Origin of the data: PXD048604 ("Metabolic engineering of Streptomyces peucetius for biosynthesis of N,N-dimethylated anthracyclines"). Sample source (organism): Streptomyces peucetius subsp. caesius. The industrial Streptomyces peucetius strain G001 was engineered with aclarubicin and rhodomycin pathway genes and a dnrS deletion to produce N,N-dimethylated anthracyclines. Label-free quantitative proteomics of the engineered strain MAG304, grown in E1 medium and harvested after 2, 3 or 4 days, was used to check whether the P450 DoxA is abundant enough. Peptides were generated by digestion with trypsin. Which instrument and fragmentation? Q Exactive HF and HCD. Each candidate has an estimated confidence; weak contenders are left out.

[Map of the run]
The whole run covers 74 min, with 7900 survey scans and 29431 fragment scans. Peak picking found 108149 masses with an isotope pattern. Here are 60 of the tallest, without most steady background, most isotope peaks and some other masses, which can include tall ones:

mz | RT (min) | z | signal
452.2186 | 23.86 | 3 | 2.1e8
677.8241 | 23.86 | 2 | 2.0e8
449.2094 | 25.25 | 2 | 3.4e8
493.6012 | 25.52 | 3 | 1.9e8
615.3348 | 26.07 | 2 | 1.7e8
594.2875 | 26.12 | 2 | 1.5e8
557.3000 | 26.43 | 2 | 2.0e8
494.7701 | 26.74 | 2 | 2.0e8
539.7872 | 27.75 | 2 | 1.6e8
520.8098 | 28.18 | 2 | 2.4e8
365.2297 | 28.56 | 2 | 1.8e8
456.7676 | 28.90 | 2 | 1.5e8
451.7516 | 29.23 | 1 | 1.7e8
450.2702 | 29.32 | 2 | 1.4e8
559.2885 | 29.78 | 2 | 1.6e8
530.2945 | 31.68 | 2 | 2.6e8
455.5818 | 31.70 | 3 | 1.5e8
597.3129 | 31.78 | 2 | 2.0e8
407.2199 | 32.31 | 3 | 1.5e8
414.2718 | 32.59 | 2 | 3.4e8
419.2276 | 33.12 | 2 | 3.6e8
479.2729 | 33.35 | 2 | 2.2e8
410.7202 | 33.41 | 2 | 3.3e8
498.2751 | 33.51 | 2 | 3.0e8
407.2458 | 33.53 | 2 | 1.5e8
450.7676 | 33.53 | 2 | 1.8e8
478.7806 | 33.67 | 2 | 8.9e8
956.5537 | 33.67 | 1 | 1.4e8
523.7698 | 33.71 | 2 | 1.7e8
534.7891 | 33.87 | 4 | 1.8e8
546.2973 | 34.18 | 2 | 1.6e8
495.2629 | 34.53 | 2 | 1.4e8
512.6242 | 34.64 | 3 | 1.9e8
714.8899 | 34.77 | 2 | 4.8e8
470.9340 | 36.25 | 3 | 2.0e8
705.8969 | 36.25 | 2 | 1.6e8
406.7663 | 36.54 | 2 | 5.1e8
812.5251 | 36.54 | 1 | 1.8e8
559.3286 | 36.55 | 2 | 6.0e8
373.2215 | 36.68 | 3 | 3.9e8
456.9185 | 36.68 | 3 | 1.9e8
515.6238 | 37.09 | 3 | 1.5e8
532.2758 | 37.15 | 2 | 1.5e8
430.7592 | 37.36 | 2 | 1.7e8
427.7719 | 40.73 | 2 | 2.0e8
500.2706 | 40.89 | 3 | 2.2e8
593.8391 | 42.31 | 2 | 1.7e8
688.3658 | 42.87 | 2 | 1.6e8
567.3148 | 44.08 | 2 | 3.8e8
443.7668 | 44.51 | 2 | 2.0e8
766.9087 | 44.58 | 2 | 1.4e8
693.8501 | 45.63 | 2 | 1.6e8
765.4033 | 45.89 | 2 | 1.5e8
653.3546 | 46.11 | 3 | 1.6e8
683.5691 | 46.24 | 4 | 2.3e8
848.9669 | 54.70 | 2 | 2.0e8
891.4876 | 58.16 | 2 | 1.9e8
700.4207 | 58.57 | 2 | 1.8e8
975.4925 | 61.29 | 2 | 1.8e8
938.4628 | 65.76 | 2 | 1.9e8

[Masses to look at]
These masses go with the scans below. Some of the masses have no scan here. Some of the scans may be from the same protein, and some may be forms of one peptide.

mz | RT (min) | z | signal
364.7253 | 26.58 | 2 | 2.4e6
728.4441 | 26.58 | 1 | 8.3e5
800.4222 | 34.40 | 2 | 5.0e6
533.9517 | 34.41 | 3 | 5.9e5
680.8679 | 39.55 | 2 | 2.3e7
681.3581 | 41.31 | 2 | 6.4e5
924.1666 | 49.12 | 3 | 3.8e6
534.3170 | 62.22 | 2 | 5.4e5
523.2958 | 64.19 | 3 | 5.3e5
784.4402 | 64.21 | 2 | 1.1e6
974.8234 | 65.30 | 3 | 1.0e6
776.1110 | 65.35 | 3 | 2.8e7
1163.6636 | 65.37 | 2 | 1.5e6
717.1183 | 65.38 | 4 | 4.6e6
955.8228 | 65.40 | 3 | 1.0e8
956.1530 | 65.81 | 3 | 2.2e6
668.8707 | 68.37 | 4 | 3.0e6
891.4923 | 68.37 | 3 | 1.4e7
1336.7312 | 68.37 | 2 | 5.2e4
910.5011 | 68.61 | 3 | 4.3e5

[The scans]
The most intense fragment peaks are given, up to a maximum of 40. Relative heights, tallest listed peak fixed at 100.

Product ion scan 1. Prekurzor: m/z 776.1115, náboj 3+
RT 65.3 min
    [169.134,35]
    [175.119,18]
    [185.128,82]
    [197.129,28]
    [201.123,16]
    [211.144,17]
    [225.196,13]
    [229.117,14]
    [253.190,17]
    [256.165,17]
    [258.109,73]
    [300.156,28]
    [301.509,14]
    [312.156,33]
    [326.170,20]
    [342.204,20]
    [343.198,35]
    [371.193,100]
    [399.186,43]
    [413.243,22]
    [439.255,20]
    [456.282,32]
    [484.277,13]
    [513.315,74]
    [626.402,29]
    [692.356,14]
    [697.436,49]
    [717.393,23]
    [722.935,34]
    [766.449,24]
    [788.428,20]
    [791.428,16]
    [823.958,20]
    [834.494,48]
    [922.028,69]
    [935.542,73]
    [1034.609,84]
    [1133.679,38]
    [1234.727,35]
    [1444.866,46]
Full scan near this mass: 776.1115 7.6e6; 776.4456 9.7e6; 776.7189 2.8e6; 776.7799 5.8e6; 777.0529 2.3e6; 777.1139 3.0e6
Candidate: LAADLPVDSPLTVVTHALPVAAR - near certain, 99%
Marked peaks:
| m/z | ion |
|---|---|
| 169.134 | int(PV-28) |
| 175.119 | y1 |
| 185.128 | b2 |
| 197.129 | int(PV) |
| 201.123 | int(TV) |
| 211.144 | int(LP) |
| 229.117 | int(DL) |
| 256.165 | b3 |
| 258.109 | int(AAD) |
| 300.156 | int(ADL) |
| 312.156 | int(PVD) |
| 326.170 | int(DLP) |
| 343.198 | a4 |
| 371.193 | b4 |
| 399.186 | int(PVDS) |
| 456.282 | a5 |
| 484.277 | b5 |
| 513.315 | y5 |
| 626.402 | y6 |
| 697.436 | y7 |
| 722.935 | y14^2 |
| 766.449 | y15^2 |
| 823.958 | y16^2 |
| 834.494 | y8 |
| 922.028 | y18^2 |
| 935.542 | y9 |
| 1034.609 | y10 |
| 1133.679 | y11 |
| 1234.727 | y12 |
| 1444.866 | y14 |

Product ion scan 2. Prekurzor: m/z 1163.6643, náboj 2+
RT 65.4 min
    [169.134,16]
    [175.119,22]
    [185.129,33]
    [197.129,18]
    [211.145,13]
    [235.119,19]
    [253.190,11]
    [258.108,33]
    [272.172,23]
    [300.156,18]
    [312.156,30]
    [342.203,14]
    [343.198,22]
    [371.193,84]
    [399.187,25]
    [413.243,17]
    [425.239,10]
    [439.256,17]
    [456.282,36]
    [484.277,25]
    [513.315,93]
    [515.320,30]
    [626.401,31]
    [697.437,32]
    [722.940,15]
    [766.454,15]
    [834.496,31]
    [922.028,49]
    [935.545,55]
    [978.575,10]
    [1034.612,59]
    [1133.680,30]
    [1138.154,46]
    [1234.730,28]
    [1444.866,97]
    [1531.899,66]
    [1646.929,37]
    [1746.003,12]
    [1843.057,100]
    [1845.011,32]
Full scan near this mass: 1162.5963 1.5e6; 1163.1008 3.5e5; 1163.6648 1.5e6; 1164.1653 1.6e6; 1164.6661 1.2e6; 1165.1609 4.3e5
The same neutral mass as scan 1, at another charge and at about the same time. The peaks in common include that scan's y9, y10, y11, y12, y14, y14^2, y15^2 and y18^2.
Candidate: LAADLPVDSPLTVVTHALPVAAR - near certain, 99%
Marked peaks:
| m/z | ion |
|---|---|
| 169.134 | int(PV-28) |
| 175.119 | y1 |
| 185.129 | b2 |
| 197.129 | int(PV) |
| 211.145 | int(LP) |
| 258.108 | int(AAD) |
| 300.156 | int(ADL) |
| 312.156 | int(PVD) |
| 343.198 | a4 |
| 371.193 | b4 |
| 399.187 | int(PVDS) |
| 425.239 | int(DLPV) |
| 456.282 | a5 |
| 484.277 | b5 |
| 513.315 | y5 |
| 626.401 | y6 |
| 697.437 | y7 |
| 722.940 | y14^2 |
| 766.454 | y15^2 |
| 834.496 | y8 |
| 922.028 | y18^2 |
| 935.545 | y9 |
| 978.575 | y19^2 |
| 1034.612 | y10 |
| 1133.680 | y11 |
| 1234.730 | y12 |
| 1444.866 | y14 |
| 1531.899 | y15 |
| 1646.929 | y16 |
| 1746.003 | y17 |
| 1843.057 | y18 |

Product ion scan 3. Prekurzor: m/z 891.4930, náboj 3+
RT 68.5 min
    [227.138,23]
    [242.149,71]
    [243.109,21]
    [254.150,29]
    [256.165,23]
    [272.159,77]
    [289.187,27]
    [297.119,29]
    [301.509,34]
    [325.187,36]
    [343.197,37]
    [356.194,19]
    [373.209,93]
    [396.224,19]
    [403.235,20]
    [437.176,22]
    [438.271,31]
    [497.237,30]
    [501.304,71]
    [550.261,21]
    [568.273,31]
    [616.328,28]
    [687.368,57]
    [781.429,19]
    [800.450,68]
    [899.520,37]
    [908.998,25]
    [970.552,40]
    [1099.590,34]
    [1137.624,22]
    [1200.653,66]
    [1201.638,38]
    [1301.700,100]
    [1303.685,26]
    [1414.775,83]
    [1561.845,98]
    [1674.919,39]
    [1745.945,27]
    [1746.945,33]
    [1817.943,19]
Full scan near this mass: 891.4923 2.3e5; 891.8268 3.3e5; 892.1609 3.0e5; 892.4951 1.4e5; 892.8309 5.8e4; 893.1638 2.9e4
Candidate: SALQNAASIAALFLTTEAVIADKPEK - near certain, 99%
Marked peaks:
| m/z | ion |
|---|---|
| 242.149 | y4-18^2 |
| 243.109 | int(QN) |
| 254.150 | b3-18 |
| 256.165 | int(IAA) |
| 272.159 | b3 |
| 343.197 | int(AASI) |
| 356.194 | int(LQN) |
| 373.209 | y3 |
| 403.235 | int(AALF) |
| 497.237 | b5-17 |
| 501.304 | y4 |
| 568.273 | b6-17 |
| 616.328 | y5 |
| 687.368 | y6 |
| 781.429 | y14^2 |
| 800.450 | y7 |
| 899.520 | y8 |
| 908.998 | y17^2 |
| 970.552 | y9 |
| 1099.590 | y10 |
| 1200.653 | y11 |
| 1301.700 | y12 |
| 1414.775 | y13 |
| 1561.845 | y14 |
| 1674.919 | y15 |
| 1745.945 | y16 |
| 1746.945 | y16 iso1 |

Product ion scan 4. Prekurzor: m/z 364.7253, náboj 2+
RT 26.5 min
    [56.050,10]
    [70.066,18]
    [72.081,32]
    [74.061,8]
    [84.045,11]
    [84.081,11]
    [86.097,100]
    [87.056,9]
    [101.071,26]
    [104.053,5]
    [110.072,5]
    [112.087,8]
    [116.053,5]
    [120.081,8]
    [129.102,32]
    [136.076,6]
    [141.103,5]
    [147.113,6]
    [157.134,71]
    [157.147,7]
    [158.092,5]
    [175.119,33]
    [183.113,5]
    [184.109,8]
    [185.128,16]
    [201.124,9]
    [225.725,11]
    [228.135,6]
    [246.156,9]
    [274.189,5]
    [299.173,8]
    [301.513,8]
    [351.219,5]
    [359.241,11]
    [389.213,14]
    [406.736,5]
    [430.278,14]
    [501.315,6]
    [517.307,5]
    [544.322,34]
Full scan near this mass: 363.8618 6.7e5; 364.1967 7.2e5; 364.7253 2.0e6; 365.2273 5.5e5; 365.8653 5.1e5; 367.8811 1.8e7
Candidate: ALNALAR - near certain, 98%
Marked peaks:
| m/z | ion |
|---|---|
| 86.097 | Imm-L/I |
| 87.056 | Imm-N |
| 112.087 | Imm-R-17 |
| 157.134 | a2 |
| 158.092 | y1-17 |
| 175.119 | y1 |
| 185.128 | b2 |
| 228.135 | int(LN) |
| 246.156 | y2 |
| 299.173 | b3 |
| 359.241 | y3 |
| 430.278 | y4 |
| 544.322 | y5 |

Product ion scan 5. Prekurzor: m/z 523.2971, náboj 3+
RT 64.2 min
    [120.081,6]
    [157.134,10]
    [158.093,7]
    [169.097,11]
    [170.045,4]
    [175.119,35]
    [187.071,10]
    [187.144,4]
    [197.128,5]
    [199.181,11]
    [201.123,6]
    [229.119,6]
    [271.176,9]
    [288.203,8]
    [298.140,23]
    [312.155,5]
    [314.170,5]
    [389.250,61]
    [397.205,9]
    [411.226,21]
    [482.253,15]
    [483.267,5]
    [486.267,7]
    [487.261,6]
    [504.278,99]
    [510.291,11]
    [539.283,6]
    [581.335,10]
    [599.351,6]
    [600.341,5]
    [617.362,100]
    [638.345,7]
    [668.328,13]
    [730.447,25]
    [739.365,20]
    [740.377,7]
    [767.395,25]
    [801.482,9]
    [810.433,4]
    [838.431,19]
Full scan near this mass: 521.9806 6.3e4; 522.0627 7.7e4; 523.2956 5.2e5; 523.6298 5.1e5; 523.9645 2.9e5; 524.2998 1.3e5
Candidate: VPAELAGEALLDTLR - near certain, 99%
Marked peaks:
| m/z | ion |
|---|---|
| 158.093 | y1-17 |
| 169.097 | int(PA) |
| 175.119 | y1 |
| 187.071 | int(GE) |
| 197.128 | b2 |
| 201.123 | int(LD-28) |
| 229.119 | int(LD) |
| 271.176 | y2-17 |
| 288.203 | y2 |
| 298.140 | int(PAE) |
| 314.170 | int(AEL) |
| 389.250 | y3 |
| 397.205 | b4 |
| 411.226 | int(PAEL) |
| 486.267 | y4-18 |
| 504.278 | y4 |
| 510.291 | b5 |
| 539.283 | int(PAELAG) |
| 581.335 | b6 |
| 599.351 | y5-18 |
| 600.341 | y5-17 |
| 617.362 | y5 |
| 638.345 | b7 |
| 730.447 | y6 |
| 767.395 | b8 |
| 801.482 | y7 |
| 810.433 | a9 |
| 838.431 | b9 |

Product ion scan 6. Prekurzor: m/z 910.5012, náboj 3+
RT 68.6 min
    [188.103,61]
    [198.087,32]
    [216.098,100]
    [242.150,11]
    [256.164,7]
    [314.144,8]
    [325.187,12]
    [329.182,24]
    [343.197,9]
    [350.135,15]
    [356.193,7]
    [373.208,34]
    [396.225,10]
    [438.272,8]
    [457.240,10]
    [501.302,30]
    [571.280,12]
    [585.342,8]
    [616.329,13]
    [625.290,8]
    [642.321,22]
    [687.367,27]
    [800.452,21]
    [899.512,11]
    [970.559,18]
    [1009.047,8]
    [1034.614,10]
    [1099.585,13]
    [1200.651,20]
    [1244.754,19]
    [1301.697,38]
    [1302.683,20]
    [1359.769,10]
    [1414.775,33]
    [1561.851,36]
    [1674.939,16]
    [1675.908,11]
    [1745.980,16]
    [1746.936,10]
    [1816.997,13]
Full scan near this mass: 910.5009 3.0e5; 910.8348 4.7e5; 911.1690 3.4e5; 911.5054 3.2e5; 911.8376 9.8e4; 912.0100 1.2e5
Relative to scan 3, the neutral mass is about 57.02 Da heavier. The peaks in common include scan 3's y9, y10, y11, y12, y13, y14, y15 and y16. Shifted by that mass: that scan's b3 to 329.182.
Candidate: (+57.02)-SALQNAASIAALFLTTEAVIADKPEK - likely, 75% / other - long shot, 25%
Marked peaks:
| m/z | ion |
|---|---|
| 188.103 | a2 |
| 198.087 | b2-18 |
| 216.098 | b2 |
| 242.150 | y4-18^2 |
| 256.164 | int(IAA) |
| 314.144 | int(QNA) |
| 329.182 | b3 |
| 343.197 | int(AASI) |
| 356.193 | int(LQN) |
| 373.208 | y3 |
| 457.240 | b4 |
| 501.302 | y4 |
| 571.280 | b5 |
| 616.329 | y5 |
| 625.290 | b6-17 |
| 642.321 | b6 |
| 687.367 | y6 |
| 800.452 | y7 |
| 899.512 | y8 |
| 970.559 | y9 |
| 1099.585 | y10 |
| 1200.651 | y11 |
| 1301.697 | y12 |
| 1414.775 | y13 |
| 1561.851 | y14 |
| 1674.939 | y15 |
| 1745.980 | y16 |
| 1816.997 | y17 |

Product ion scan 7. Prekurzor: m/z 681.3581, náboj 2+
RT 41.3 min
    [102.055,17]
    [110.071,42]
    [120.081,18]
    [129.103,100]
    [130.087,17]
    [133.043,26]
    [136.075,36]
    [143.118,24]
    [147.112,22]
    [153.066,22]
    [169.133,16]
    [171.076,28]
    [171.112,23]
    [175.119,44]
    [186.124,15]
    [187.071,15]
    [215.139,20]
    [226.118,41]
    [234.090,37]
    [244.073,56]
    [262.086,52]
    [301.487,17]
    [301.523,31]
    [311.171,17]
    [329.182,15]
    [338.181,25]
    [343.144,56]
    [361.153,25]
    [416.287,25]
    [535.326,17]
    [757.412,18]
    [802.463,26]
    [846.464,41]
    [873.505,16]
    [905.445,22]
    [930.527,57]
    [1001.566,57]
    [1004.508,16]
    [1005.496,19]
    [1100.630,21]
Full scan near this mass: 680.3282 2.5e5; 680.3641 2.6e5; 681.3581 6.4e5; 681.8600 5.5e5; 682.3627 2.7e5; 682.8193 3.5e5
Candidate: C(+57.02)TVAGAGLTDGVLK - near certain, 99%
Marked peaks:
| m/z | ion |
|---|---|
| 129.103 | y1-18 |
| 130.087 | y1-17 |
| 133.043 | a1 |
| 143.118 | int(VA-28) |
| 147.112 | y1 |
| 171.112 | int(VA) |
| 215.139 | int(LT) |
| 234.090 | a2 |
| 244.073 | b2-18 |
| 262.086 | b2 |
| 329.182 | int(TVAG) |
| 343.144 | b3-18 |
| 361.153 | b3 |
| 416.287 | y4 |
| 802.463 | y8 |
| 873.505 | y9 |
| 930.527 | y10 |
| 1001.566 | y11 |
| 1100.630 | y12 |

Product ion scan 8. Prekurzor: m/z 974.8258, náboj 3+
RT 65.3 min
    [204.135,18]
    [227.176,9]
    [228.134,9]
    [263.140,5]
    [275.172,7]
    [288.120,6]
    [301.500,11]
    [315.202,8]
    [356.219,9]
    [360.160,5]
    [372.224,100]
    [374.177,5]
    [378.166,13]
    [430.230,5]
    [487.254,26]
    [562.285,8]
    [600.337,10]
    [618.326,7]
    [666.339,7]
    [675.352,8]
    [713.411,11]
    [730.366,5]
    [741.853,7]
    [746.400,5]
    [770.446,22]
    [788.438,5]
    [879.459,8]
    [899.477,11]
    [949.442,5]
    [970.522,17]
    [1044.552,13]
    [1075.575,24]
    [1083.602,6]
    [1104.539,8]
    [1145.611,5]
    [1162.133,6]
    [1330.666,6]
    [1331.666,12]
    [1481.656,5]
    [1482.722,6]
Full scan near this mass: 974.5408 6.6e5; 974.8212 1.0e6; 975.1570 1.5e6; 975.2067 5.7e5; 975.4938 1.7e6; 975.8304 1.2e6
Candidate: no confident match

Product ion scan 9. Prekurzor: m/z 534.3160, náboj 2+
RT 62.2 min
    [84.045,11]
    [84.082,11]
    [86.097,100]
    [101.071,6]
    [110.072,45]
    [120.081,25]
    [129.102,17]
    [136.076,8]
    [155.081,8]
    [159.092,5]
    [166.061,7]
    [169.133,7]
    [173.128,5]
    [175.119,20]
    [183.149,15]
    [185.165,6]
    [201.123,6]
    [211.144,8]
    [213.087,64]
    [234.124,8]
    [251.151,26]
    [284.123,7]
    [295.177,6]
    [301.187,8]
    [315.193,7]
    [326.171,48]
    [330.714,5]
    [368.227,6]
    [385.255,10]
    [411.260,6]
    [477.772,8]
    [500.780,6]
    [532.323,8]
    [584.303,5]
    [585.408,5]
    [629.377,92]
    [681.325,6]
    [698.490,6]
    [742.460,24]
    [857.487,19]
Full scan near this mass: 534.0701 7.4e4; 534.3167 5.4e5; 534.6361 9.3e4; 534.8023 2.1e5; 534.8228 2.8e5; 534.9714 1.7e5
Candidate: LPDLPFPLR - near certain, 99%
Marked peaks:
| m/z | ion |
|---|---|
| 86.097 | Imm-L/I |
| 120.081 | Imm-F |
| 175.119 | y1 |
| 183.149 | a2 |
| 211.144 | b2 |
| 213.087 | int(PD) |
| 315.193 | y5^2 |
| 326.171 | b3 |
| 368.227 | y3-17 |
| 385.255 | y3 |
| 477.772 | y8^2 |
| 532.323 | y4 |
| 629.377 | y5 |
| 742.460 | y6 |
| 857.487 | y7 |

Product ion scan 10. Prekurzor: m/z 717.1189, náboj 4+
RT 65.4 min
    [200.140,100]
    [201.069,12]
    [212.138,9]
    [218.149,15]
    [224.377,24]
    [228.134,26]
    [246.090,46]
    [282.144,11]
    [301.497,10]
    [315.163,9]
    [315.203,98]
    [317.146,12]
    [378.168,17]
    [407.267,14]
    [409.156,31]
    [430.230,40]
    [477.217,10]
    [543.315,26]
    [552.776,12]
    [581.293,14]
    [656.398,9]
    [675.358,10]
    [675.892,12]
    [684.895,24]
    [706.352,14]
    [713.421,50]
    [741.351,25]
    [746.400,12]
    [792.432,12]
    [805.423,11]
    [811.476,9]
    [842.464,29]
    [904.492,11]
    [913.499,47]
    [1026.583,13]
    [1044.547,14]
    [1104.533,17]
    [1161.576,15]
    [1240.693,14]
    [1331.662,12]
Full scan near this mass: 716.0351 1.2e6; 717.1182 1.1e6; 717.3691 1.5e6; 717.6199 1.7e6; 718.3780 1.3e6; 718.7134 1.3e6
Candidate: NLPVGHGLNAATGEYVDMIAEGIIDPAK - very likely, 90%
Marked peaks:
| m/z | ion |
|---|---|
| 200.140 | a2 |
| 218.149 | y2 |
| 228.134 | b2 |
| 315.203 | y3 |
| 378.168 | int(YVD) |
| 430.230 | y4 |
| 543.315 | y5 |
| 656.398 | y6 |
| 675.358 | b7 |
| 713.421 | y7 |
| 842.464 | y8 |
| 913.499 | y9 |
| 1026.583 | y10 |
| 1331.662 | b14 |
Likely interfering peptide: VIMQDFTGVPC(+57.02)VVDLATMR [z=3] - y6 706.352, y7 805.423, y8 904.492, y10 1161.576

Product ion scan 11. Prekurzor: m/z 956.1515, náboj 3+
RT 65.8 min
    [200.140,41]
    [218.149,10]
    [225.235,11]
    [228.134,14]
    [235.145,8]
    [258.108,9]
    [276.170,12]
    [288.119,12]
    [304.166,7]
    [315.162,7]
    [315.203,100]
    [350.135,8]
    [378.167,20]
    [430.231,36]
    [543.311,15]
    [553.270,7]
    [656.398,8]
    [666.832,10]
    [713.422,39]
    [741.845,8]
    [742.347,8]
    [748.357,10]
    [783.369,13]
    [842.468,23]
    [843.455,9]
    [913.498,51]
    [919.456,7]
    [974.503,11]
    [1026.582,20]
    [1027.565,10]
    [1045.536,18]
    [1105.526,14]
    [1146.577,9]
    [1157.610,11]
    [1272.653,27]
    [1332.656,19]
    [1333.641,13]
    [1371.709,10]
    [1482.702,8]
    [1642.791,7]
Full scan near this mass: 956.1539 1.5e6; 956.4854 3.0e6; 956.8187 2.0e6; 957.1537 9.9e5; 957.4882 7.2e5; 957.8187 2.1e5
Against scan 10, the neutral mass is about 0.99 Da heavier. Recurring here: that scan's y3, y4, y5, y6, y7, y8, y9 and y10. Moved by the same mass: scan 10's b14 to 1332.656.
Candidate: NLPVGHGLN(+0.98)AATGEYVDMIAEGIIDPAK - likely, 80% / N(+0.98)LPVGHGLNAATGEYVDMIAEGIIDPAK - long shot, 5% / other - long shot, 15%
Too few site-determining ions to place the modification firmly.
Marked peaks (first sequence):
| m/z | ion |
|---|---|
| 200.140 | a2 |
| 218.149 | y2 |
| 228.134 | b2 |
| 258.108 | int(N(+0.98)AA) |
| 288.119 | int(TGE) |
| 315.203 | y3 |
| 350.135 | int(GEY) |
| 378.167 | int(YVD) |
| 430.231 | y4 |
| 543.311 | y5 |
| 656.398 | y6 |
| 666.832 | b14^2 |
| 713.422 | y7 |
| 748.357 | b15^2 |
| 842.468 | y8 |
| 913.498 | y9 |
| 974.503 | b10 |
| 1026.582 | y10 |
| 1045.536 | b11 |
| 1146.577 | b12 |
| 1157.610 | y11 |
| 1272.653 | y12 |
| 1332.656 | b14 |
| 1371.709 | y13 |

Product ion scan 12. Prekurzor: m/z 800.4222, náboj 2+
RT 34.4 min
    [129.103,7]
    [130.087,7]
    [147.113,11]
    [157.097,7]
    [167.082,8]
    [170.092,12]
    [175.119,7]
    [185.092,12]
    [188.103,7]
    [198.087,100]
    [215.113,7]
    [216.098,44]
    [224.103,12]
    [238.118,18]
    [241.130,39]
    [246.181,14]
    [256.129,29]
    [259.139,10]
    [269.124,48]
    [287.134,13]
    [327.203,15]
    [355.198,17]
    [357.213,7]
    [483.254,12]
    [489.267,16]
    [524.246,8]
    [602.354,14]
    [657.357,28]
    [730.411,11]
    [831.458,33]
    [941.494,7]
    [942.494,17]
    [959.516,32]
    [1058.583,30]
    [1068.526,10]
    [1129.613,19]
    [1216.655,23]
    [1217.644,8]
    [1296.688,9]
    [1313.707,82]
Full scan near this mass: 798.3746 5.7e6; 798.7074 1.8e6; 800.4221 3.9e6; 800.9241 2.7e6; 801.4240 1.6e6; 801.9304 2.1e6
Candidate: GGTAPSAVQTQLNEVK - near certain, 99%
Marked peaks:
| m/z | ion |
|---|---|
| 129.103 | y1-18 |
| 130.087 | y1-17 |
| 147.113 | y1 |
| 157.097 | int(PS-28) |
| 167.082 | int(PS-18) |
| 185.092 | int(PS) |
| 188.103 | a3 |
| 198.087 | b3-18 |
| 216.098 | b3 |
| 238.118 | int(APS-18) |
| 246.181 | y2 |
| 256.129 | int(APS) |
| 259.139 | a4 |
| 269.124 | b4-18 |
| 287.134 | b4 |
| 355.198 | int(PSAV) |
| 357.213 | y3-18 |
| 483.254 | int(PSAVQ) |
| 489.267 | y4 |
| 524.246 | b7-18 |
| 602.354 | y5 |
| 657.357 | y12^2 |
| 730.411 | y6 |
| 831.458 | y7 |
| 942.494 | y8-17 |
| 959.516 | y8 |
| 1058.583 | y9 |
| 1129.613 | y10 |
| 1216.655 | y11 |
| 1296.688 | y12-17 |
| 1313.707 | y12 |

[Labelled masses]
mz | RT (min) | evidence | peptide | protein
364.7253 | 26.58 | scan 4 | ALNALAR | DUF3151 domain-containing protein (A0ABY6IBW2)
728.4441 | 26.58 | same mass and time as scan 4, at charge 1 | ALNALAR | DUF3151 domain-containing protein (A0ABY6IBW2)
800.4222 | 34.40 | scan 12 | GGTAPSAVQTQLNEVK | -
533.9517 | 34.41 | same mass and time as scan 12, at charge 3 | GGTAPSAVQTQLNEVK | -
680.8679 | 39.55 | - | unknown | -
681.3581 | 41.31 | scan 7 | C(+57.02)TVAGAGLTDGVLK | -
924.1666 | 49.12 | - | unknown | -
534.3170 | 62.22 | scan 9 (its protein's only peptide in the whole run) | LPDLPFPLR | DUF1349 domain-containing protein (A0ABY6I3A3) (rests on one peptide)
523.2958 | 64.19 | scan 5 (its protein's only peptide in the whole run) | VPAELAGEALLDTLR | Zinc metalloprotease (A0ABY6I651) (rests on one peptide)
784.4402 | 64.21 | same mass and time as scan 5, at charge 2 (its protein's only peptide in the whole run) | VPAELAGEALLDTLR | Zinc metalloprotease (A0ABY6I651) (rests on one peptide)
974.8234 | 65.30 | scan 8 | unknown | -
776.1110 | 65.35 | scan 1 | LAADLPVDSPLTVVTHALPVAAR | -
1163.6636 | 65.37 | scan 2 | LAADLPVDSPLTVVTHALPVAAR | -
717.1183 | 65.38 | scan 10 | NLPVGHGLNAATGEYVDMIAEGIIDPAK | groL
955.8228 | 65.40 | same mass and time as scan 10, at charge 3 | NLPVGHGLNAATGEYVDMIAEGIIDPAK | groL
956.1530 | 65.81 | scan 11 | NLPVGHGLN(+0.98)AATGEYVDMIAEGIIDPAK (site uncertain) | groL
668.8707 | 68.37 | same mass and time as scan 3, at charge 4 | SALQNAASIAALFLTTEAVIADKPEK | groL
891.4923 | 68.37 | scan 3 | SALQNAASIAALFLTTEAVIADKPEK | groL
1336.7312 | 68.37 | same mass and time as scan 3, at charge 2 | SALQNAASIAALFLTTEAVIADKPEK | groL
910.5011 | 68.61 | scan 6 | (+57.02)-SALQNAASIAALFLTTEAVIADKPEK (uncertain) | groL, if the peptide is right

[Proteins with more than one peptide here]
- Scans 3, 10 and 11: 2 peptides of Chaperonin GroEL (groL, A0ABY6I7C9). These scans cover residues 468-495 and 499-524 of its 540 residues. Scan 6 may belong here too.